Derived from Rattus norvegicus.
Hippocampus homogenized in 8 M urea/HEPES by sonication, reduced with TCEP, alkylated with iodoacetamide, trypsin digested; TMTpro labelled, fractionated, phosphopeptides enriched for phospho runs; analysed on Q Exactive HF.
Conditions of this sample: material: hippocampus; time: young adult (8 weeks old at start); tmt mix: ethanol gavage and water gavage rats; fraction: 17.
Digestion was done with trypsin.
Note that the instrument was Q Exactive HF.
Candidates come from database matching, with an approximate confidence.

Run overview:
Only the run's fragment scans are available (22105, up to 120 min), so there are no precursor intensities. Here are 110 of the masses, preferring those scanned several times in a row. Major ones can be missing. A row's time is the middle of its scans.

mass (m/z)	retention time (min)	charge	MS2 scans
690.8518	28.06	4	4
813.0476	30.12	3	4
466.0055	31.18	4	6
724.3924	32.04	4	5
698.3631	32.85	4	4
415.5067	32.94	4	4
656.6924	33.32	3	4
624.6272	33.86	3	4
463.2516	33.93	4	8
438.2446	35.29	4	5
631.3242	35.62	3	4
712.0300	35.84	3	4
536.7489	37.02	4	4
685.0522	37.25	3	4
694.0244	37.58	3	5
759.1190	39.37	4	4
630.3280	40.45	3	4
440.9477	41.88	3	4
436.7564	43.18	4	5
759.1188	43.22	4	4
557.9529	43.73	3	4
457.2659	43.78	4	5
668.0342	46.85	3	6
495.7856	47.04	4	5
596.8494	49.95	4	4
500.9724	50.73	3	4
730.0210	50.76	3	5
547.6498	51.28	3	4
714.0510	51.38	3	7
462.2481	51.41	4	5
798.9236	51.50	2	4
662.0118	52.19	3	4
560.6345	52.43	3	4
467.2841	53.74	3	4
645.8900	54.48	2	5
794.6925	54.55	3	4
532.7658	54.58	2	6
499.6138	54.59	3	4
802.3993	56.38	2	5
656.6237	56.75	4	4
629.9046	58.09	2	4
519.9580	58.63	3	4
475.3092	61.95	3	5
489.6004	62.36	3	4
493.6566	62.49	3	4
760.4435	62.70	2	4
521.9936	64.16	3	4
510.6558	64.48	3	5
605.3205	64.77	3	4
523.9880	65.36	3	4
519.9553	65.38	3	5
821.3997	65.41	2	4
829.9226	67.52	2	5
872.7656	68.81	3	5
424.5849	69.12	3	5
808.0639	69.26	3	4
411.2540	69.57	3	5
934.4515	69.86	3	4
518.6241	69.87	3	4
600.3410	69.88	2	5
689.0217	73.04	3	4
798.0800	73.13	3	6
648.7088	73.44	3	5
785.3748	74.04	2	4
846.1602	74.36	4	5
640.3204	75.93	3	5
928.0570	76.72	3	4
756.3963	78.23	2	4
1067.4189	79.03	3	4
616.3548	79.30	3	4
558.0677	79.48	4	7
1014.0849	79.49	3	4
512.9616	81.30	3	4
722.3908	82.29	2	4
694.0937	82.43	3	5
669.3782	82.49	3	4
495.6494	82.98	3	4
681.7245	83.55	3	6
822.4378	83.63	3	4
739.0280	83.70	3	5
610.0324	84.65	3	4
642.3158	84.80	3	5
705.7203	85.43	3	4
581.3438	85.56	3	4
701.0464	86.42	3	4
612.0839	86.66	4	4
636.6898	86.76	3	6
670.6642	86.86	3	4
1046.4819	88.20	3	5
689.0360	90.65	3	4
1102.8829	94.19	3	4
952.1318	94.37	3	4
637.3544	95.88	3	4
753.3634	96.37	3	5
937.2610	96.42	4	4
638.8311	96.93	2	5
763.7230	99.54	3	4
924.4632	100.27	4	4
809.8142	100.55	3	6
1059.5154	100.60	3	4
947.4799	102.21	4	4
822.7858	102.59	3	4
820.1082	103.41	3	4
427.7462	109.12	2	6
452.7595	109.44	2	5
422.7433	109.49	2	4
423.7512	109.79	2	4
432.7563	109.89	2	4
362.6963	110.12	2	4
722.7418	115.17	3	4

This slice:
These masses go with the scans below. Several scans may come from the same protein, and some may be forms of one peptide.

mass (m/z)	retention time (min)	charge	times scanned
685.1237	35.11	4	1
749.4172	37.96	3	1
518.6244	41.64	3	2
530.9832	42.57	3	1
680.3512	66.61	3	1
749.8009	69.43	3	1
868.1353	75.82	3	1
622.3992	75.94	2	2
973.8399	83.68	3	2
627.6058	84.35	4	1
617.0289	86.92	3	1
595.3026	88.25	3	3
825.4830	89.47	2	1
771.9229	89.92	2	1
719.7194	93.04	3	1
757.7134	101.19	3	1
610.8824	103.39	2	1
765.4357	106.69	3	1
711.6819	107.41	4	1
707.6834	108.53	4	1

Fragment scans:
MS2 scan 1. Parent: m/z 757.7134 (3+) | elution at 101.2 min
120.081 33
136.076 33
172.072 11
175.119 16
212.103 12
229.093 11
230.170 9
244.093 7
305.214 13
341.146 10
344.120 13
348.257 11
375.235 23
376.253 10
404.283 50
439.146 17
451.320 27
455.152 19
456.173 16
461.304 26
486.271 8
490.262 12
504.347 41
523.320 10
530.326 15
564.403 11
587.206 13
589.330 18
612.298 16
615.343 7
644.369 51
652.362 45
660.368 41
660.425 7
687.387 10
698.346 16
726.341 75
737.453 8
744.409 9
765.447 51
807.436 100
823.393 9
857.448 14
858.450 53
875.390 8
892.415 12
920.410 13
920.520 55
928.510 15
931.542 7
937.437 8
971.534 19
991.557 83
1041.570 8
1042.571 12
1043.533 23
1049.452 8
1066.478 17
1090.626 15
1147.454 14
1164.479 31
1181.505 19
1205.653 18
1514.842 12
Fragment annotation: 175.119 [y1 +R]; 375.235 [y3 +SL]; 490.262 [y4 +D]; 589.330 [y5 +V]; 660.368 [y6 +A]; 807.436 [y7 +F]; 920.520 [y8 +I]; 991.557 [y9 +A]; 1090.626 [y10 +V]; 1205.653 [y11 +D]; 404.283 [b1 +[TMTpro]-V]; 461.304 [b2 +G]; 612.298 [b3 +C[Trioxidation]]; 726.341 [b4 +N]; 823.393 [b5 +P]; 937.437 [b6 +N]; 1066.478 [b7 +E]; 1181.505 [b8 +D]; 920.410 [b6-NH3]; 1049.452 [b7-NH3]; 1164.479 [b8-NH3]; 698.346 [a4]; 212.103 [int NP]; 244.093 [int NE]; 341.146 [int PNE]; 456.173 [int PNED]; 120.081 [imm(F)]; 305.214 [intact tag]
Candidate peptides: {"[TMTpro]-VGC[Trioxidation]NPNEDVAIFAVDSLR": "90%"}
From: Brefeldin A-inhibited guanine nucleotide-exchange protein 2 (Arfgef2, Q7TSU1) (or a close relative)

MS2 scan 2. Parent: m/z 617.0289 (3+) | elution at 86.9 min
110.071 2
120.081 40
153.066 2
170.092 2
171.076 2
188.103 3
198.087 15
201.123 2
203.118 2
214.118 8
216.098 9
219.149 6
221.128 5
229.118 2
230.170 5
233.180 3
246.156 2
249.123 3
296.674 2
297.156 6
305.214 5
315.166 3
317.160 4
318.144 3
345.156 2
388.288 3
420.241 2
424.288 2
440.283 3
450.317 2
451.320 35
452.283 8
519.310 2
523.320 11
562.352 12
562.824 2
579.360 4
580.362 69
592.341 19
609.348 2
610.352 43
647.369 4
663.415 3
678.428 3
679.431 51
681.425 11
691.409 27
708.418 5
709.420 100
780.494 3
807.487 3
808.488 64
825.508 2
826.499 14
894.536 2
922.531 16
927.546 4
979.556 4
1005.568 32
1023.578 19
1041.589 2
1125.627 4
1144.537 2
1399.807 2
Fragment annotation: 451.320 [y1 +K[TMTpro]]; 580.362 [y2 +E]; 679.431 [y3 +V]; 826.499 [y4 +F]; 927.546 [y5 +T]; 1041.589 [y6 +N]; 452.283 [b1 +[TMTpro]-F]; 523.320 [b2 +A]; 610.352 [b3 +S]; 709.420 [b4 +V]; 808.488 [b5 +V]; 922.531 [b6 +N]; 1023.578 [b7 +T]; 562.352 [y2-H2O]; 592.341 [b3-H2O]; 691.409 [b4-H2O]; 1005.568 [b7-H2O]; 424.288 [a1]; 681.425 [a4]; 780.494 [a5]; 894.536 [a6]; 188.103 [int NT-CO]; 198.087 [int NT-H2O]; 201.123 [int VE-CO]; 214.118 [int VN]; 216.098 [int NT]; 221.128 [int TF-CO]; 229.118 [int VE]; 249.123 [int TF]; 297.156 [int VNT-H2O]; 315.166 [int VNT]; 120.081 [imm(F)]; 305.214 [intact tag]
Candidate peptides: {"[TMTpro]-FASVVNTFVEK[TMTpro]": "99%"}
From: Nudix hydrolase 15 (Nudt15, A0ABK0M5Z8)

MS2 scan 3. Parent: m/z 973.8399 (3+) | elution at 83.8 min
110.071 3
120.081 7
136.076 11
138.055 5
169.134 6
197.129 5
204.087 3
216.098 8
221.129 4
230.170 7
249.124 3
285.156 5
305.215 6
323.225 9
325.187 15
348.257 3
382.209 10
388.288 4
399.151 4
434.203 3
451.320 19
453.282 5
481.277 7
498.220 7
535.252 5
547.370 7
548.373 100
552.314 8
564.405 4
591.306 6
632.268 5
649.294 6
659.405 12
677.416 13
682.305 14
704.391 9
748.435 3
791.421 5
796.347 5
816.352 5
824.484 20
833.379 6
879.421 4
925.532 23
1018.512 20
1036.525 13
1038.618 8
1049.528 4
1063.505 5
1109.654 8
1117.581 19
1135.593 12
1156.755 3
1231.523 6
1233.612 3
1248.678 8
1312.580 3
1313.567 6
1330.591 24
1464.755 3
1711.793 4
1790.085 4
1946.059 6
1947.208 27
Fragment annotation: 451.320 [y1 +K[TMTpro]]; 548.373 [y2 +P]; 677.416 [y3 +E]; 824.484 [y4 +F]; 925.532 [y5 +T]; 1038.618 [y6 +I]; 1109.654 [y7 +A]; 216.098 [b2 +TN]; 535.252 [b5 +VGY]; 649.294 [b6 +N]; 833.379 [b8 +PS]; 1231.523 [b12]; 1330.591 [b13 +V]; 1711.793 [b17]; 659.405 [y3-H2O]; 632.268 [b6-NH3]; 816.352 [b8-NH3]; 1312.580 [b13-H2O]; 1313.567 [b13-NH3]; 169.134 [int VP-CO]; 197.129 [int VP]; 221.129 [int TF-CO]; 249.124 [int TF]; 285.156 [int VQG]; 325.187 [int PVQ]; 382.209 [int PVQG]; 399.151 [int PGDE]; 434.203 [int NVGY]; 481.277 [int PVQGV]; 498.220 [int PGDEV]; 552.314 [int PVQGVA]; 120.081 [imm(F)]; 136.076 [imm(Y)]; 305.215 [intact tag]
Candidate peptides: {"TNVGYNPSPGDEVPVQGVAITFEPK[TMTpro]": "99%"}
From: Voltage-dependent L-type calcium channel subunit beta-1 (Cacnb1, P54283)

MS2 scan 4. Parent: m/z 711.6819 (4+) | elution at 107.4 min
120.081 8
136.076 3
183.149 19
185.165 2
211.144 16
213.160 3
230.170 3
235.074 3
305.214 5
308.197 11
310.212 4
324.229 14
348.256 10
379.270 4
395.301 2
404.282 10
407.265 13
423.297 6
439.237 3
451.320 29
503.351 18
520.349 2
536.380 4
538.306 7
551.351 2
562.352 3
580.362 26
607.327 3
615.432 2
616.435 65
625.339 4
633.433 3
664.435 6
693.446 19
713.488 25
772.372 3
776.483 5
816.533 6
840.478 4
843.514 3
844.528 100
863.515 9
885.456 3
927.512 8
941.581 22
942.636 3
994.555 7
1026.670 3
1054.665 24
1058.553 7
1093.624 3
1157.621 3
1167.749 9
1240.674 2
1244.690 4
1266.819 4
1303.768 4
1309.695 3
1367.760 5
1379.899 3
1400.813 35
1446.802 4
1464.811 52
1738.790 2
Fragment annotation: 451.320 [y1 +K[TMTpro]]; 580.362 [y2 +E]; 693.446 [y3 +L]; 840.478 [y4 +M[Oxidation]]; 927.512 [y5 +S]; 1058.553 [y6 +M]; 1157.621 [y7 +V]; 1367.760 [y9 +PI]; 1464.811 [y10 +P]; 404.282 [b1 +[TMTpro]-V]; 503.351 [b2 +V]; 616.435 [b3 +L]; 713.488 [b4 +P]; 844.528 [b5 +M]; 941.581 [b6 +P]; 1054.665 [b7 +I]; 1167.749 [b8 +L]; 1266.819 [b9 +V]; 1379.899 [b10 +L]; 562.352 [y2-H2O]; 776.483 [y4-CH4SO]; 863.515 [y5-CH4SO]; 994.555 [y6-CH4SO]; 1093.624 [y7-CH4SO]; 1303.768 [y9-CH4SO]; 1400.813 [y10-CH4SO]; 1446.802 [y10-H2O]; 816.533 [a5]; 1026.670 [a7]; 183.149 [int LP-CO]; 185.165 [int VL-CO]; 211.144 [int LP]; 213.160 [int VL]; 235.074 [int SM[Oxidation]]; 308.197 [int LPP]; 310.212 [int VLP]; 324.229 [int PIL]; 407.265 [int VLPP]; 423.297 [int PILV]; 439.237 [int LPMP]; 536.380 [int PILVL]; 538.306 [int PPIVM]; 625.339 [int PPIVMS]; 633.433 [int PILVLP]; 305.214 [intact tag]
Candidate peptides: {"[TMTpro]-VVLPMPILVLPPIVMSM[Oxidation]LEK[TMTpro]": "99%"}
From: Sideroflexin-5 (Sfxn5, Q8CFD0)

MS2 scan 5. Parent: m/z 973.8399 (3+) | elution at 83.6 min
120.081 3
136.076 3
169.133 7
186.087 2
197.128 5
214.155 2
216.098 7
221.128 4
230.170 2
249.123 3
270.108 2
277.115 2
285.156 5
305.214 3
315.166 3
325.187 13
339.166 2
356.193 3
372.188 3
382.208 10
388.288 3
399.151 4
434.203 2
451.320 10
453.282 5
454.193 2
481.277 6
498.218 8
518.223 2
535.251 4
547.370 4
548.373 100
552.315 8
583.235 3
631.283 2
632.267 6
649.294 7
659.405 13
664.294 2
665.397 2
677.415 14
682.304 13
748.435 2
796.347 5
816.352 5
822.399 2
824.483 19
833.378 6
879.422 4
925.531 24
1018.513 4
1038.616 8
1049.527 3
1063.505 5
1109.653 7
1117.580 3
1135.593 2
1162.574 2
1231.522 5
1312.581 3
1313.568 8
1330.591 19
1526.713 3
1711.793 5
The same precursor as scan 3 and at about the same time. Shared peaks include that scan's b17, y1, y2, y3, y4, y5, y6 and y7.
Fragment annotation: 451.320 [y1 +K[TMTpro]]; 548.373 [y2 +P]; 677.415 [y3 +E]; 824.483 [y4 +F]; 925.531 [y5 +T]; 1038.616 [y6 +I]; 1109.653 [y7 +A]; 216.098 [b2 +TN]; 315.166 [b3 +V]; 372.188 [b4 +G]; 535.251 [b5 +Y]; 649.294 [b6 +N]; 833.378 [b8 +PS]; 1231.522 [b12]; 1330.591 [b13 +V]; 1526.713 [b15 +PV]; 1711.793 [b17 +QG]; 659.405 [y3-H2O]; 518.223 [b5-NH3]; 631.283 [b6-H2O]; 632.267 [b6-NH3]; 816.352 [b8-NH3]; 1312.581 [b13-H2O]; 1313.568 [b13-NH3]; 169.133 [int VP-CO]; 186.087 [int QG]; 197.128 [int VP]; 221.128 [int TF-CO]; 249.123 [int TF]; 270.108 [int PGD]; 285.156 [int VQG]; 325.187 [int PVQ]; 339.166 [int PSPG]; 356.193 [int QGVA]; 382.208 [int PVQG]; 399.151 [int PGDE]; 434.203 [int NVGY]; 454.193 [int PSPGD]; 481.277 [int PVQGV]; 498.218 [int PGDEV]; 552.315 [int PVQGVA]; 583.235 [int PSPGDE]; 120.081 [imm(F)]; 136.076 [imm(Y)]; 305.214 [intact tag]
Candidate peptides: {"TNVGYNPSPGDEVPVQGVAITFEPK[TMTpro]": "99%"}
From: Voltage-dependent L-type calcium channel subunit beta-1 (Cacnb1, P54283)

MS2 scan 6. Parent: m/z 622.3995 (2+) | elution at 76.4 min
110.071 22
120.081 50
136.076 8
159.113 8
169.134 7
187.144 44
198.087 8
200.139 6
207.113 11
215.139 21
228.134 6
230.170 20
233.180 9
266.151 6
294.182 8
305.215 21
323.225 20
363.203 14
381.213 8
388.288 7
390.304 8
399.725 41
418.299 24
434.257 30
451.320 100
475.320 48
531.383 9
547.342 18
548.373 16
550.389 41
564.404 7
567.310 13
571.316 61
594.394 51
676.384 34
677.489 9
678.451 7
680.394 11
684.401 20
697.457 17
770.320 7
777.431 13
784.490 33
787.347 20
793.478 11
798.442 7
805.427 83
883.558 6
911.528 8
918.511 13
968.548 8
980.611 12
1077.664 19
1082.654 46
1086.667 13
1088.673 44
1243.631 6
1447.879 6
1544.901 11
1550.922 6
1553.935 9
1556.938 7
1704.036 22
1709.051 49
Fragment annotation: nothing assigned
Candidate peptides: no reliable match

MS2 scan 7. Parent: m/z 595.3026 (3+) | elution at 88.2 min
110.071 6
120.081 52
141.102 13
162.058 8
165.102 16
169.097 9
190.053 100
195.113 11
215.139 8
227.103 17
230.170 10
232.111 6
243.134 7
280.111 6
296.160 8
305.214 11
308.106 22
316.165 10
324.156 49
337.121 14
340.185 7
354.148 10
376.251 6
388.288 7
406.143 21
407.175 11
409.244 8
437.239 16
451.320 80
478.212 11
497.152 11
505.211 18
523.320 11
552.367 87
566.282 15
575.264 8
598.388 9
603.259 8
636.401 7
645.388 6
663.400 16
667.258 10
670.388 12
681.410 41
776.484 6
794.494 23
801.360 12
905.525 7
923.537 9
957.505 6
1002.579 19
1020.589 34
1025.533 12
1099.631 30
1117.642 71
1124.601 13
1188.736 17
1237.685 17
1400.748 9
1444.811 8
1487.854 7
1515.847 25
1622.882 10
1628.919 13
Fragment annotation: 451.320 [y1 +K[TMTpro]]; 552.367 [y2 +T]; 681.410 [y3 +E]; 794.494 [y4 +L]; 923.537 [y5 +E]; 1020.589 [y6 +P]; 1117.642 [y7 +P]; 190.053 [b1 +[Acetyl]-M[Oxidation]]; 337.121 [b2 +F]; 497.152 [b3 +C[Carbamidomethyl]]; 667.258 [b5 +VA]; 663.400 [y3-H2O]; 776.484 [y4-H2O]; 905.525 [y5-H2O]; 1002.579 [y6-H2O]; 1099.631 [y7-H2O]; 603.259 [b5-CH4SO]; 162.058 [a1]; 141.102 [int AP-CO]; 169.097 [int AP]; 195.113 [int PP]; 215.139 [int EL-CO]; 227.103 [int PE]; 243.134 [int EL]; 280.111 [int FC[Carbamidomethyl]-CO]; 308.106 [int FC[Carbamidomethyl]]; 324.156 [int PPE]; 340.185 [int PEL]; 407.175 [int FC[Carbamidomethyl]V]; 437.239 [int PPEL]; 478.212 [int FC[Carbamidomethyl]VA]; 566.282 [int PPELE]; 120.081 [imm(F)]; 305.214 [intact tag]
Candidate peptides: {"[Acetyl]-M[Oxidation]FC[Carbamidomethyl]VAPPELETK[TMTpro]": "99%"}
From: Phosphoribosyl pyrophosphate synthase-associated protein 2 (Prpsap2, O08618)

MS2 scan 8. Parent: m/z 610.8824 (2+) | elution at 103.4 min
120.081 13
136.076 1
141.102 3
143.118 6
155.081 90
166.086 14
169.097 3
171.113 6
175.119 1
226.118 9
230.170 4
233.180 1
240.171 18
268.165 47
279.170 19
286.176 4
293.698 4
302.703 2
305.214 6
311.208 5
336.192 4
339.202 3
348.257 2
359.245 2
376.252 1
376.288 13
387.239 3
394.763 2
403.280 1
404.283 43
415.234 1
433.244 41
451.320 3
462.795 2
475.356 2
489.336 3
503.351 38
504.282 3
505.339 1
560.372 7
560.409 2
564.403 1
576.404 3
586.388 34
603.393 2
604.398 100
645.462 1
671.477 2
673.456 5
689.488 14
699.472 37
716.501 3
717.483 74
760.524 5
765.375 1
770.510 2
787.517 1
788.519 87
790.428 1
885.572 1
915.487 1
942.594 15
Fragment annotation: 166.086 [y1 +F]; 279.170 [y2 +L]; 336.192 [y3 +G]; 433.244 [y4 +P]; 504.282 [y5 +A]; 404.283 [b1 +[TMTpro]-V]; 503.351 [b2 +V]; 604.398 [b3 +T]; 717.483 [b4 +I]; 788.519 [b5 +A]; 885.572 [b6 +P]; 942.594 [b7 +G]; 415.234 [y4-H2O]; 586.388 [b3-H2O]; 699.472 [b4-H2O]; 770.510 [b5-H2O]; 376.288 [a1]; 475.356 [a2]; 576.404 [a3]; 689.488 [a4]; 760.524 [a5]; 141.102 [int AP-CO]; 143.118 [int GL-CO]; 155.081 [int PG]; 169.097 [int AP]; 171.113 [int GL]; 226.118 [int APG]; 268.165 [int PGL]; 286.176 [int TIA]; 339.202 [int IAPG]; 120.081 [imm(F)]; 305.214 [intact tag]
Candidate peptides: {"[TMTpro]-VVTIAPGLF": "99%"}
From: 3-hydroxyacyl-CoA dehydrogenase type-2 (Hsd17b10, O70351)

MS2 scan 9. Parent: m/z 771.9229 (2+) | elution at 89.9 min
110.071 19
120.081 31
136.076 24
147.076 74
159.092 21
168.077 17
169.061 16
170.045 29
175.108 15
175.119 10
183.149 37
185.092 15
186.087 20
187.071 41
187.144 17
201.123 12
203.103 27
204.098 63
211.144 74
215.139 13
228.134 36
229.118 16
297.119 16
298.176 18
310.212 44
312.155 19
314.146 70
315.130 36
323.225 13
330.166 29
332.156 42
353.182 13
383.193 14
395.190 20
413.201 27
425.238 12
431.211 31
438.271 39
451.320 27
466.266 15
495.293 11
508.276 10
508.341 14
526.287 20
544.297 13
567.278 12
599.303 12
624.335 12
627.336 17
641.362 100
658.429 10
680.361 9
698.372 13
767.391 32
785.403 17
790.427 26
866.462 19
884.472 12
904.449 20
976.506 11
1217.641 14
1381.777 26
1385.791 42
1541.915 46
Fragment annotation: 147.076 [y1 +Q]; 204.098 [y2 +G]; 332.156 [y3 +Q]; 641.362 [y6 +PLV]; 203.103 [b2 +TT]; 431.211 [b4 +ID]; 544.297 [b5 +L]; 186.087 [y2-H2O]; 187.071 [y2-NH3]; 314.146 [y3-H2O]; 315.130 [y3-NH3]; 624.335 [y6-NH3]; 185.092 [b2-H2O]; 298.176 [b3-H2O]; 413.201 [b4-H2O]; 526.287 [b5-H2O]; 627.336 [b6-H2O]; 698.372 [b7-H2O]; 785.403 [b8-H2O]; 884.472 [b9-H2O]; 175.108 [a2]; 310.212 [int VPL]; 312.155 [int TID-H2O]; 330.166 [int TID]; 438.271 [int PLVQ]; 495.293 [int PLVQG]
Candidate peptides: {"TTIDLTASVPLVQGQ": "99%"}
From: Pyridoxal phosphate homeostasis protein (Plpbp, A0ABK0LN13)

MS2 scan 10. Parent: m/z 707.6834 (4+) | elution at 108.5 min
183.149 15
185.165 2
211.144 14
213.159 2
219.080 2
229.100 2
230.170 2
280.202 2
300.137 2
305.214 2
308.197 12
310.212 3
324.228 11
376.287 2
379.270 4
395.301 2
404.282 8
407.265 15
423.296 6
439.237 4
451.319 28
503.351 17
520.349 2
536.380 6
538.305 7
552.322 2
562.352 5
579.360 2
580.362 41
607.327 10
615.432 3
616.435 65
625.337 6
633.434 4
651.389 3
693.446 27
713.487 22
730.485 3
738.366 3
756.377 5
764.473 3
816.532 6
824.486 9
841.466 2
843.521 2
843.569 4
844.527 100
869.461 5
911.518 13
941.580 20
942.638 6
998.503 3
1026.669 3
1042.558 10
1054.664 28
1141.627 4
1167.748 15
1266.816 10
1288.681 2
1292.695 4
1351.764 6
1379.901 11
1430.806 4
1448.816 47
Compared with scan 4, this peptide measures about 15.99 Da lighter. Recurring here: scan 4's b6, b7, b8, b9, b10, y1, y2 and y3. Shifted by that mass: that scan's y4 to 824.486, y5 to 911.518, y6 to 1042.558, y7 to 1141.627, y9 to 1351.764.
Fragment annotation: 451.319 [y1 +K[TMTpro]]; 580.362 [y2 +E]; 693.446 [y3 +L]; 824.486 [y4 +M]; 911.518 [y5 +S]; 1042.558 [y6 +M]; 1141.627 [y7 +V]; 1351.764 [y9 +PI]; 1448.816 [y10 +P]; 404.282 [b1 +[TMTpro]-V]; 503.351 [b2 +V]; 616.435 [b3 +L]; 713.487 [b4 +P]; 844.527 [b5 +M]; 941.580 [b6 +P]; 1054.664 [b7 +I]; 1167.748 [b8 +L]; 1266.816 [b9 +V]; 1379.901 [b10 +L]; 562.352 [y2-H2O]; 1430.806 [y10-H2O]; 376.287 [a1]; 816.532 [a5]; 1026.669 [a7]; 183.149 [int LP-CO]; 185.165 [int VL-CO]; 211.144 [int LP]; 213.159 [int VL]; 219.080 [int MS]; 229.100 [int PM]; 308.197 [int LPP]; 310.212 [int VLP]; 324.228 [int PIL]; 407.265 [int VLPP]; 423.296 [int PILV]; 439.237 [int LPMP]; 536.380 [int PILVL]; 538.305 [int PPIVM]; 552.322 [int PMPIL]; 625.337 [int PPIVMS]; 633.434 [int PILVLP]; 651.389 [int PMPILV]; 305.214 [intact tag]
Candidate peptides: {"[TMTpro]-VVLPMPILVLPPIVMSMLEK[TMTpro]": "99%"}
From: Sideroflexin-5 (Sfxn5, Q8CFD0)

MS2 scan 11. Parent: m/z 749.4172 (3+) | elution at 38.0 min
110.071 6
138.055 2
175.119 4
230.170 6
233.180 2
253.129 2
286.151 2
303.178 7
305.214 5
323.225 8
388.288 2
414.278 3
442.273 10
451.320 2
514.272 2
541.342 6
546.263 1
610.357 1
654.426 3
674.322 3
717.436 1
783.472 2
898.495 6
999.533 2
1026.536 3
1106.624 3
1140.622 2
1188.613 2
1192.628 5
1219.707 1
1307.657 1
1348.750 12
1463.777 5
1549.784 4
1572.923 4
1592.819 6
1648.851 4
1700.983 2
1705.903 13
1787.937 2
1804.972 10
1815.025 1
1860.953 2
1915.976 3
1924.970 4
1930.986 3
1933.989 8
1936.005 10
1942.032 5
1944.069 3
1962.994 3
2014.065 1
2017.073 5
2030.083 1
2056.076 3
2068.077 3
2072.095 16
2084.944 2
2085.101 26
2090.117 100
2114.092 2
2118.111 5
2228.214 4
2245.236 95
Fragment annotation: 175.119 [y1 +R]; 303.178 [y2 +Q]; 546.263 [y4 +NE]; 674.322 [y5 +Q]; 1106.624 [y6 +K[TMTpro]]; 1219.707 [y7 +I]; 610.357 [y7²⁺]; 1348.750 [y8 +E]; 1463.777 [y9 +D]; 1592.819 [y10 +E]; 1705.903 [y11 +I]; 1804.972 [y12 +V]; 442.273 [b1 +[TMTpro]-H]; 541.342 [b2 +V]; 654.426 [b3 +I]; 783.472 [b4 +E]; 898.495 [b5 +D]; 514.272 [b6²⁺ +E]; 1140.622 [b7 +I]; 1572.923 [b8 +K[TMTpro]]; 1700.983 [b9 +Q]; 1815.025 [b10 +N]; 1944.069 [b11 +E]; 286.151 [y2-NH3]; 1787.937 [y12-NH3]; 414.278 [a1]; 110.071 [imm(H)]; 305.214 [intact tag]
Candidate peptides: {"[TMTpro]-HVIEDEIK[TMTpro]QNEQR": "99%"}
From: Adenomatous polyposis coli protein (Apc, P70478)

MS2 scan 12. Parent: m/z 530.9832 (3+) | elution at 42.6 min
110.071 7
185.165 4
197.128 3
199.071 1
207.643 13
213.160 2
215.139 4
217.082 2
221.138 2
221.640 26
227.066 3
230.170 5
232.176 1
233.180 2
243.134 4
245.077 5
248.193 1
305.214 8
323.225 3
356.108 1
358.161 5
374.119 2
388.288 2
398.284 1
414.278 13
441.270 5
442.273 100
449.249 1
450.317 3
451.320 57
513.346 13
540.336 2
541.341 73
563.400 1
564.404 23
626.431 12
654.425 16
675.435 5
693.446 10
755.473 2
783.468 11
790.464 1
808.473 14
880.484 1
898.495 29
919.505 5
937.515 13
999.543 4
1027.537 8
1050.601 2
Against scan 11, the neutral mass is about 655.30 Da lighter. Recurring here: that scan's b1, b2, b3, b4 and b5. Shifted by that mass: scan 11's y6 to 451.320 (y1 here), y7 to 564.404 (y2 here), y8 to 693.446 (y3 here), y9 to 808.473 (y4 here), y10 to 937.515 (y5 here).
Fragment annotation: 451.320 [y1 +K[TMTpro]]; 564.404 [y2 +I]; 693.446 [y3 +E]; 808.473 [y4 +D]; 937.515 [y5 +E]; 1050.601 [y6 +I]; 442.273 [b1 +[TMTpro]-H]; 221.640 [b1²⁺]; 541.341 [b2 +V]; 654.425 [b3 +I]; 783.468 [b4 +E]; 898.495 [b5 +D]; 1027.537 [b6 +E]; 675.435 [y3-H2O]; 790.464 [y4-H2O]; 919.505 [y5-H2O]; 880.484 [b5-H2O]; 414.278 [a1]; 513.346 [a2]; 626.431 [a3]; 755.473 [a4]; 999.543 [a6]; 185.165 [int VI-CO]; 213.160 [int VI]; 215.139 [int IE-CO]; 217.082 [int ED-CO]; 227.066 [int ED-H2O]; 243.134 [int IE]; 245.077 [int ED]; 356.108 [int EDE-H2O]; 358.161 [int IED]; 374.119 [int EDE]; 110.071 [imm(H)]; 305.214 [intact tag]
Candidate peptides: {"[TMTpro]-HVIEDEIK[TMTpro]": "99%"}
From: Adenomatous polyposis coli protein (Apc, P70478)

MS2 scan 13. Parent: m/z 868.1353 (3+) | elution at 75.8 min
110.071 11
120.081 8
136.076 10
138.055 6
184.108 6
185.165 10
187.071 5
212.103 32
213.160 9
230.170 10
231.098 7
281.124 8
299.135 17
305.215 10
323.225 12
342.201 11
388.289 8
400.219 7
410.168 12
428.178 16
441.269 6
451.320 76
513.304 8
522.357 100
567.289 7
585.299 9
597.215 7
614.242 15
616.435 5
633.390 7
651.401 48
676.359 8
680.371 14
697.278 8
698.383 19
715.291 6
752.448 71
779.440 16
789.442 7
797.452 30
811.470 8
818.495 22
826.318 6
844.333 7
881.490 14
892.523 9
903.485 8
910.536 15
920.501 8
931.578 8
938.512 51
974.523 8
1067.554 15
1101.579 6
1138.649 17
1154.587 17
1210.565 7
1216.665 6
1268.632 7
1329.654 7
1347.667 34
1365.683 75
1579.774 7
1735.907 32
Fragment annotation: 451.320 [y1 +K[TMTpro]]; 522.357 [y2 +A]; 651.401 [y3 +E]; 752.448 [y4 +T]; 881.490 [y5 +E]; 938.512 [y6 +G]; 1067.554 [y7 +E]; 1154.587 [y8 +S]; 1268.632 [y9 +N]; 1365.683 [y10 +P]; 1579.774 [y12 +DV]; 903.485 [y14²⁺ +LL]; 213.160 [b2 +LV]; 698.383 [b8]; 797.452 [b9 +V]; 910.536 [b10 +L]; 1138.649 [b12 +LD]; 633.390 [y3-H2O]; 920.501 [y6-H2O]; 1347.667 [y10-H2O]; 680.371 [b8-H2O]; 779.440 [b9-H2O]; 892.523 [b10-H2O]; 185.165 [a2]; 184.108 [int PN-CO]; 187.071 [int EG]; 212.103 [int PN]; 231.098 [int ET]; 281.124 [int PNS-H2O]; 299.135 [int PNS]; 342.201 [int LLD]; 428.178 [int PNSE]; 441.269 [int VLLD]; 614.242 [int PNSEGE]; 305.215 [intact tag]
Candidate peptides: {"LVGQGATAVLLDVPNSEGETEAK[TMTpro]": "99%"}
From: 3-hydroxyacyl-CoA dehydrogenase type-2 (Hsd17b10, O70351)

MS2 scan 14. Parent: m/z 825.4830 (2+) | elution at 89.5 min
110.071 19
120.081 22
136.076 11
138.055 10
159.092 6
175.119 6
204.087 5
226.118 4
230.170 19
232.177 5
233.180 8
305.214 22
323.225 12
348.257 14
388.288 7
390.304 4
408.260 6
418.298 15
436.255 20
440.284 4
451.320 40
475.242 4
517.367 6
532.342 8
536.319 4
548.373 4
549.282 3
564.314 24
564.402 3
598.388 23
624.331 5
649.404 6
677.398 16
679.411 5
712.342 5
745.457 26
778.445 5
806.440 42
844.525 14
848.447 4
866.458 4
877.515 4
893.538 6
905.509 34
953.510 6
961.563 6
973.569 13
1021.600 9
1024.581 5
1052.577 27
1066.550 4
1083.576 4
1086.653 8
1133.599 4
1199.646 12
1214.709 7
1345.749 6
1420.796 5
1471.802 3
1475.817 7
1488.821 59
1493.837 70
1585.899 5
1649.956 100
Fragment annotation: 451.320 [y1 +K[TMTpro]]; 598.388 [y2 +F]; 745.457 [y3 +F]; 844.525 [y4 +V]; 973.569 [y5 +E]; 1086.653 [y6 +I]; 1214.709 [y7 +Q]; 436.255 [b1 +[TMTpro]-M]; 564.314 [b2 +Q]; 677.398 [b3 +I]; 806.440 [b4 +E]; 905.509 [b5 +V]; 1052.577 [b6 +F]; 1199.646 [b7 +F]; 408.260 [a1]; 536.319 [a2]; 649.404 [a3]; 778.445 [a4]; 877.515 [a5]; 1024.581 [a6]; 1649.956 [precursor]; 120.081 [imm(F)]; 305.214 [intact tag]
Candidate peptides: {"[TMTpro]-MQIEVFFK[TMTpro]": "99%"}
From: Brefeldin A-inhibited guanine nucleotide-exchange protein 2 (Arfgef2, Q7TSU1) (or a close relative)

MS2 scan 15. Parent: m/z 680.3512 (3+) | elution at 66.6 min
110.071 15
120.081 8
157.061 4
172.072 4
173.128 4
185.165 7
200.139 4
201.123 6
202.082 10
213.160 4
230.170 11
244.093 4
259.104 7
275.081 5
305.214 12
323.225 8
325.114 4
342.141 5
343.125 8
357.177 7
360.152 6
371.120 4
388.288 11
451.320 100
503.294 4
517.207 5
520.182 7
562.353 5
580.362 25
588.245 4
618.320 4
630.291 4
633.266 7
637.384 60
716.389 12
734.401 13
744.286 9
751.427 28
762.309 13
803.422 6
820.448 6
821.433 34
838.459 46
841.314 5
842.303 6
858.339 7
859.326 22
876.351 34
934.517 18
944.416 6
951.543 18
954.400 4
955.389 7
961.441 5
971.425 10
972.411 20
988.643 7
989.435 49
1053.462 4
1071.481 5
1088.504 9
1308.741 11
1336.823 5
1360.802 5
Fragment annotation: 451.320 [y1 +K[TMTpro]]; 580.362 [y2 +E]; 637.384 [y3 +G]; 751.427 [y4 +N]; 838.459 [y5 +S]; 951.543 [y6 +I]; 360.152 [b4]; 520.182 [b5 +C[Carbamidomethyl]]; 633.266 [b6 +L]; 762.309 [b7 +E]; 876.351 [b8 +N]; 989.435 [b9 +L]; 1088.504 [b10 +V]; 562.353 [y2-H2O]; 734.401 [y4-NH3]; 820.448 [y5-H2O]; 821.433 [y5-NH3]; 934.517 [y6-NH3]; 342.141 [b4-H2O]; 343.125 [b4-NH3]; 858.339 [b8-H2O]; 859.326 [b8-NH3]; 971.425 [b9-H2O]; 972.411 [b9-NH3]; 1071.481 [b10-NH3]; 961.441 [a9]; 172.072 [int NG]; 173.128 [int IS-CO]; 185.165 [int LV-CO]; 201.123 [int IS]; 202.082 [int SN]; 213.160 [int LV]; 244.093 [int EN]; 259.104 [int SNG]; 275.081 [int NC[Carbamidomethyl]]; 357.177 [int LEN]; 517.207 [int NC[Carbamidomethyl]LE]; 305.214 [intact tag]
Candidate peptides: {"SGTNC[Carbamidomethyl]LENLVISNGEK[TMTpro]": "99%"}
From: Brefeldin A-inhibited guanine nucleotide-exchange protein 2 (Arfgef2, Q7TSU1)

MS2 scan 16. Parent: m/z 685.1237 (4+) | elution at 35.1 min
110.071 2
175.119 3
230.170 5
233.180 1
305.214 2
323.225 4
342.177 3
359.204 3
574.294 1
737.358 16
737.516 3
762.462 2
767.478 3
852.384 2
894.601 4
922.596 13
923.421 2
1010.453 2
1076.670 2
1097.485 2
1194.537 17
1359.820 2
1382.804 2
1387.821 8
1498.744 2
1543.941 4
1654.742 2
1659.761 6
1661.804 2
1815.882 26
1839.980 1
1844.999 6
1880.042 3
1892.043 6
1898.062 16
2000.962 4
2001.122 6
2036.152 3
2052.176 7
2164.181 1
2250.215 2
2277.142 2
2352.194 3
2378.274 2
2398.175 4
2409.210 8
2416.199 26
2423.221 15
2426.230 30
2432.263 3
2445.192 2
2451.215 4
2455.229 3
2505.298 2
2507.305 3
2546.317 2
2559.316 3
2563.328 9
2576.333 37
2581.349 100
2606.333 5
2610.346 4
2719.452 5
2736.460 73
Fragment annotation: nothing assigned
Candidate peptides: no peptide assigned

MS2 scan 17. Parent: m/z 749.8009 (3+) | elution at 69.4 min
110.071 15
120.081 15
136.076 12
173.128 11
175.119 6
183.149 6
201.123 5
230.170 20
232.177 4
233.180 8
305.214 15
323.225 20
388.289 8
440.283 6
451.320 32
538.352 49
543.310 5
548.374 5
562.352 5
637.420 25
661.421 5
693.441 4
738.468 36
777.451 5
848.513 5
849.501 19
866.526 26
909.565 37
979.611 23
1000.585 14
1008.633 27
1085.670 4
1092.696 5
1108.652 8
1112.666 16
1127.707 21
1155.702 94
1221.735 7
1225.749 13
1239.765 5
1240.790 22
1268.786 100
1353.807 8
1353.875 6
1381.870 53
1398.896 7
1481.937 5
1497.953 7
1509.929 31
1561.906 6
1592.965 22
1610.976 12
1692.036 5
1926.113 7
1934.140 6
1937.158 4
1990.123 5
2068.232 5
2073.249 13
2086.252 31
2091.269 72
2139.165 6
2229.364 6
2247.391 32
Fragment annotation: 451.320 [y1 +K[TMTpro]]; 538.352 [y2 +S]; 637.420 [y3 +V]; 738.468 [y4 +T]; 866.526 [y5 +Q]; 979.611 [y6 +I]; 1092.696 [y7 +I]; 1239.765 [y8 +F]; 909.565 [b3 +[TMTpro]-GK[TMTpro]D]; 1008.633 [b4 +V]; 1155.702 [b5 +F]; 1268.786 [b6 +I]; 1381.870 [b7 +I]; 1509.929 [b8 +Q]; 1610.976 [b9 +T]; 848.513 [y5-H2O]; 849.501 [y5-NH3]; 1592.965 [b9-H2O]; 1692.036 [b10-H2O]; 1127.707 [a5]; 1240.790 [a6]; 1353.875 [a7]; 1481.937 [a8]; 2247.391 [precursor]; 173.128 [int TV-CO]; 201.123 [int TV]; 120.081 [imm(F)]; 305.214 [intact tag]
Candidate peptides: {"[TMTpro]-GK[TMTpro]DVFIIQTVSK[TMTpro]": "99%"}
From: Phosphoribosyl pyrophosphate synthase-associated protein 2 (Prpsap2, O08618)

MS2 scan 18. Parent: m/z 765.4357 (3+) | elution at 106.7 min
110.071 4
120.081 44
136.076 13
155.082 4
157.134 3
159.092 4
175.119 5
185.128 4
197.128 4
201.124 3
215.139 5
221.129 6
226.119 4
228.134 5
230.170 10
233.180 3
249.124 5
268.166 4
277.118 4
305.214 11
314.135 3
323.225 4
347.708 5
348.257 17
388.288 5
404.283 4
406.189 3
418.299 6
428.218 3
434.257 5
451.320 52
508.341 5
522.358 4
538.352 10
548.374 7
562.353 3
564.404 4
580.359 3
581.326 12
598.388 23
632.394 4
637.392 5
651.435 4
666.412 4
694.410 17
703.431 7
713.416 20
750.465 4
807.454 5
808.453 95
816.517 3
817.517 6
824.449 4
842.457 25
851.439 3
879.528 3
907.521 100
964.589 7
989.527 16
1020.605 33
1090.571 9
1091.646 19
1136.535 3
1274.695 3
Fragment annotation: 451.320 [y1 +K[TMTpro]]; 598.388 [y2 +F]; 713.416 [y3 +D]; 842.457 [y4 +E]; 989.527 [y5 +F]; 1090.571 [y6 +T]; 1274.695 [y8 +AL]; 434.257 [b1 +[TMTpro]-E]; 581.326 [b2 +F]; 694.410 [b3 +L]; 808.453 [b4 +N]; 907.521 [b5 +V]; 1020.605 [b6 +L]; 1091.646 [b7 +A]; 824.449 [y4-H2O]; 666.412 [a3]; 879.528 [a5]; 157.134 [int LA-CO]; 185.128 [int LA]; 197.128 [int LT-H2O]; 215.139 [int LT]; 221.129 [int TF-CO]; 228.134 [int LN]; 249.124 [int TF]; 277.118 [int FE]; 120.081 [imm(F)]; 305.214 [intact tag]
Candidate peptides: {"[TMTpro]-EFLNVLALTFEDFK[TMTpro]": "99%"}
From: VPS8 subunit of CORVET complex (Vps8, A0A8I5XWN5)

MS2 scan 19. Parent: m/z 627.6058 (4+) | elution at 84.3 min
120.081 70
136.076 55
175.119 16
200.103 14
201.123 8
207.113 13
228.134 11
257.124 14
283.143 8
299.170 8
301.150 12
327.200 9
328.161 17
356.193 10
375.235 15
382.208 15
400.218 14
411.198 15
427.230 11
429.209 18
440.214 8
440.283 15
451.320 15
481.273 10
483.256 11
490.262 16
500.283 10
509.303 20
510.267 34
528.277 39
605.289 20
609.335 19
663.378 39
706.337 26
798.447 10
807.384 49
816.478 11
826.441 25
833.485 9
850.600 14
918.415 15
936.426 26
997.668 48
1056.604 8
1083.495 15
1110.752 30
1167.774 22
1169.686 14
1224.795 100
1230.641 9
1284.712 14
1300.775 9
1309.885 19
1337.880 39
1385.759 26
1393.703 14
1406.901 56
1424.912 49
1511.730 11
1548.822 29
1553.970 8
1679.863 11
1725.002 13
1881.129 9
Fragment annotation: 175.119 [y1 +R]; 375.235 [y3 +SL]; 490.262 [y4 +D]; 605.289 [y5 +D]; 706.337 [y6 +T]; 807.384 [y7 +T]; 936.426 [y8 +E]; 1083.495 [y9 +F]; 850.600 [b2 +[TMTpro]-K[TMTpro]L]; 997.668 [b3 +F]; 1110.752 [b4 +I]; 1167.774 [b5 +G]; 1224.795 [b6 +G]; 1337.880 [b7 +L]; 1424.912 [b8 +S]; 918.415 [y8-H2O]; 1406.901 [b8-H2O]; 1553.970 [b9-H2O]; 1309.885 [a7]; 201.123 [int LS]; 228.134 [int IGG]; 120.081 [imm(F)]
Candidate peptides: {"[TMTpro]-K[TMTpro]LFIGGLSFETTDDSLR": "99%"}
From: Heterogeneous nuclear ribonucleoprotein A3 (Hnrnpa3, Q6URK4)

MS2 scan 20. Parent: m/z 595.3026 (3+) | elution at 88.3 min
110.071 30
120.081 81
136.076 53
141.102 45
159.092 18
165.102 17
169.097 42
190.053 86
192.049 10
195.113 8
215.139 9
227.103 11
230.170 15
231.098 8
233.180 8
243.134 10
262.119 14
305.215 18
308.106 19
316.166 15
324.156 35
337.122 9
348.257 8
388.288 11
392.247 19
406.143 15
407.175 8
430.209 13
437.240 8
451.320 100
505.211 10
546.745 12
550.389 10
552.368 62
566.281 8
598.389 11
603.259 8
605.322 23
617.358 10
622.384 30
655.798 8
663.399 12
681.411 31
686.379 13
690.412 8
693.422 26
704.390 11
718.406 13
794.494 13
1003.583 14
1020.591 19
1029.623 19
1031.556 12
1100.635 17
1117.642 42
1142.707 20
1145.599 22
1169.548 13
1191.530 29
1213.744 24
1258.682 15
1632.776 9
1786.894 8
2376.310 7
The same precursor as scan 7 and at about the same time. Shared peaks include scan 7's b1, b2, y1, y2, y3, y4, y6 and y7.
Fragment annotation: 451.320 [y1 +K[TMTpro]]; 552.368 [y2 +T]; 681.411 [y3 +E]; 794.494 [y4 +L]; 1020.591 [y6 +PE]; 1117.642 [y7 +P]; 190.053 [b1 +[Acetyl]-M[Oxidation]]; 337.122 [b2 +F]; 663.399 [y3-H2O]; 603.259 [b5-CH4SO]; 324.156 [int PPE]; 407.175 [int FC[Carbamidomethyl]V]; 437.240 [int PPEL]; 566.281 [int PPELE]; 120.081 [imm(F)]; 305.215 [intact tag]
Candidate peptides: {"[Acetyl]-M[Oxidation]FC[Carbamidomethyl]VAPPELETK[TMTpro]": "99%"}
From: Phosphoribosyl pyrophosphate synthase-associated protein 2 (Prpsap2, O08618)

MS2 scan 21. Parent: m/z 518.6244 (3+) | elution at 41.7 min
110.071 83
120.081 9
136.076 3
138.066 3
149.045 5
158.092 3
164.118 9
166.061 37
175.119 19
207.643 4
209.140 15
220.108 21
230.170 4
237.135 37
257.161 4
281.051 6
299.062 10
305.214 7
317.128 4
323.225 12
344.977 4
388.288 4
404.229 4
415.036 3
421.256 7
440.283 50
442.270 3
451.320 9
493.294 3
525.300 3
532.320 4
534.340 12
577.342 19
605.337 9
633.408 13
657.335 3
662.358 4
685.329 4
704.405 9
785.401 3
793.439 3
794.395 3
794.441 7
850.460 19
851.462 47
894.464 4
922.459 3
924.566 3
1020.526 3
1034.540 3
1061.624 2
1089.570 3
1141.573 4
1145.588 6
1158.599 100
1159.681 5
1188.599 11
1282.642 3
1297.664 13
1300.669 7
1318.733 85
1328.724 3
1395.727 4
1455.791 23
Fragment annotation: 175.119 [y1 +R]; 421.256 [y3 +FV]; 534.340 [y4 +I]; 633.408 [y5 +V]; 793.439 [y6 +C[Carbamidomethyl]]; 850.460 [y7 +G]; 704.405 [b3 +[TMTpro]-VHY]; 1020.526 [b6 +GC[Carbamidomethyl]V]; 158.092 [y1-NH3]; 257.161 [y2-NH3]; 404.229 [y3-NH3]; 317.128 [int GC[Carbamidomethyl]V]; 110.071 [imm(H)]; 120.081 [imm(F)]; 136.076 [imm(Y)]; 305.214 [intact tag]
Candidate peptides: {"[TMTpro]-VHYGC[Carbamidomethyl]VIFVR": "99%"}
From: Vesicular glutamate transporter 1 (Slc17a7, Q62634) (or a close relative)

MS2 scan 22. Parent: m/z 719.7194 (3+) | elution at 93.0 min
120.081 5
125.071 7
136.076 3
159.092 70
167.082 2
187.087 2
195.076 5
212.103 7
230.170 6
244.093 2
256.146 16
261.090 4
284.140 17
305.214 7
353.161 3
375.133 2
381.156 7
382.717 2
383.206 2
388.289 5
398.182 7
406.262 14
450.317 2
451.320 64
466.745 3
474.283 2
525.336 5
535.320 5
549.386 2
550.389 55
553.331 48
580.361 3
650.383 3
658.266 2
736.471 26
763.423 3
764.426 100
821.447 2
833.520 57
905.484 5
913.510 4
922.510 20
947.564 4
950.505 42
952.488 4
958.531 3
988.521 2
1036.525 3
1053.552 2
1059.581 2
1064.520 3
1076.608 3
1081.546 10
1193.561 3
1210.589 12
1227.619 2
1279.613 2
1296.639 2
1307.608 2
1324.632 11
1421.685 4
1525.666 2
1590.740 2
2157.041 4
Fragment annotation: 451.320 [y1 +K[TMTpro]]; 550.389 [y2 +V]; 736.471 [y3 +W]; 833.520 [y4 +P]; 947.564 [y5 +N]; 474.283 [y5²⁺]; 1076.608 [y6 +E]; 406.262 [b1 +[TMTpro]-T]; 553.331 [b2 +F]; 650.383 [b3 +P]; 764.426 [b4 +N]; 950.505 [b5 +W]; 1081.546 [b6 +M]; 1210.589 [b7 +E]; 1324.632 [b8 +N]; 1421.685 [b9 +P]; 1059.581 [y6-NH3]; 535.320 [b2-H2O]; 1064.520 [b6-NH3]; 1193.561 [b7-NH3]; 1307.608 [b8-NH3]; 1590.740 [b10-NH3]; 525.336 [a2]; 922.510 [a5]; 1053.552 [a6]; 1296.639 [a8]; 212.103 [int PN]; 244.093 [int EN]; 256.146 [int PW-CO]; 261.090 [int ME]; 284.140 [int PW]; 375.133 [int MEN]; 383.206 [int PWV]; 398.182 [int PNW]; 658.266 [int PNWME]; 120.081 [imm(F)]; 159.092 [imm(W)]; 305.214 [intact tag]
Candidate peptides: {"[TMTpro]-TFPNWMENPWVK[TMTpro]": "99%"}
From: receptor protein-tyrosine kinase (Ephb2, F1MAJ0)

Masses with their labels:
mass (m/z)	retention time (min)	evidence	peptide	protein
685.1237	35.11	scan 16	no label	-
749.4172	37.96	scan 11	[TMTpro]-HVIEDEIK[TMTpro]QNEQR	Apc
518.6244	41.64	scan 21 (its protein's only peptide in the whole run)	[TMTpro]-VHYGC[Carbamidomethyl]VIFVR	Slc17a7 (or a close relative) (rests on one peptide)
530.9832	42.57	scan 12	[TMTpro]-HVIEDEIK[TMTpro]	Apc
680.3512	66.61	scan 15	SGTNC[Carbamidomethyl]LENLVISNGEK[TMTpro]	Arfgef2
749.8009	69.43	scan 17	[TMTpro]-GK[TMTpro]DVFIIQTVSK[TMTpro]	Prpsap2
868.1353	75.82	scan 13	LVGQGATAVLLDVPNSEGETEAK[TMTpro]	Hsd17b10
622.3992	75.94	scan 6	no label	-
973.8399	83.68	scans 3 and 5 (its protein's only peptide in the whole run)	TNVGYNPSPGDEVPVQGVAITFEPK[TMTpro]	Cacnb1 (rests on one peptide)
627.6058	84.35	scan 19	[TMTpro]-K[TMTpro]LFIGGLSFETTDDSLR	Hnrnpa3
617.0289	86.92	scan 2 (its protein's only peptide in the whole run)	[TMTpro]-FASVVNTFVEK[TMTpro]	Nudt15 (rests on one peptide)
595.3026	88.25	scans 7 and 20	[Acetyl]-M[Oxidation]FC[Carbamidomethyl]VAPPELETK[TMTpro]	Prpsap2
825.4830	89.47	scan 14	[TMTpro]-MQIEVFFK[TMTpro]	Arfgef2 (or a close relative)
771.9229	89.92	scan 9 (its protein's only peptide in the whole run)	TTIDLTASVPLVQGQ	Plpbp (rests on one peptide)
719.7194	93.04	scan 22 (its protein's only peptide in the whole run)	[TMTpro]-TFPNWMENPWVK[TMTpro]	Ephb2 (rests on one peptide)
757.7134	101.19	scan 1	[TMTpro]-VGC[Trioxidation]NPNEDVAIFAVDSLR	Arfgef2 (or a close relative)
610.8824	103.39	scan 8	[TMTpro]-VVTIAPGLF	Hsd17b10
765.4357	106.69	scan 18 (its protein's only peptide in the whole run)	[TMTpro]-EFLNVLALTFEDFK[TMTpro]	Vps8 (rests on one peptide)
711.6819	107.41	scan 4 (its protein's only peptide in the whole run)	[TMTpro]-VVLPMPILVLPPIVMSM[Oxidation]LEK[TMTpro]	Sfxn5 (rests on one peptide)
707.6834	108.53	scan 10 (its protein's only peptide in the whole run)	[TMTpro]-VVLPMPILVLPPIVMSMLEK[TMTpro]	Sfxn5 (rests on one peptide)

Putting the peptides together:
- Scans 1, 14 and 15: 3 peptides of Brefeldin A-inhibited guanine nucleotide-exchange protein 2 (Arfgef2, Q7TSU1). These scans cover residues 479-486, 1152-1169 and 1453-1468 of its 1791 residues. 2 of the peptides could also come from a close relative.
- Scans 7, 17 and 20: 2 peptides of Phosphoribosyl pyrophosphate synthase-associated protein 2 (Prpsap2, O08618). These scans cover residues 1-12 and 69-80 of its 369 residues.
- Scans 8 and 13: 2 peptides of 3-hydroxyacyl-CoA dehydrogenase type-2 (Hsd17b10, O70351). These scans cover residues 30-52 and 193-201 of its 261 residues.
- Scans 11 and 12: 2 peptides of Adenomatous polyposis coli protein (Apc, P70478). These scans cover residues 1052-1064 of its 2842 residues.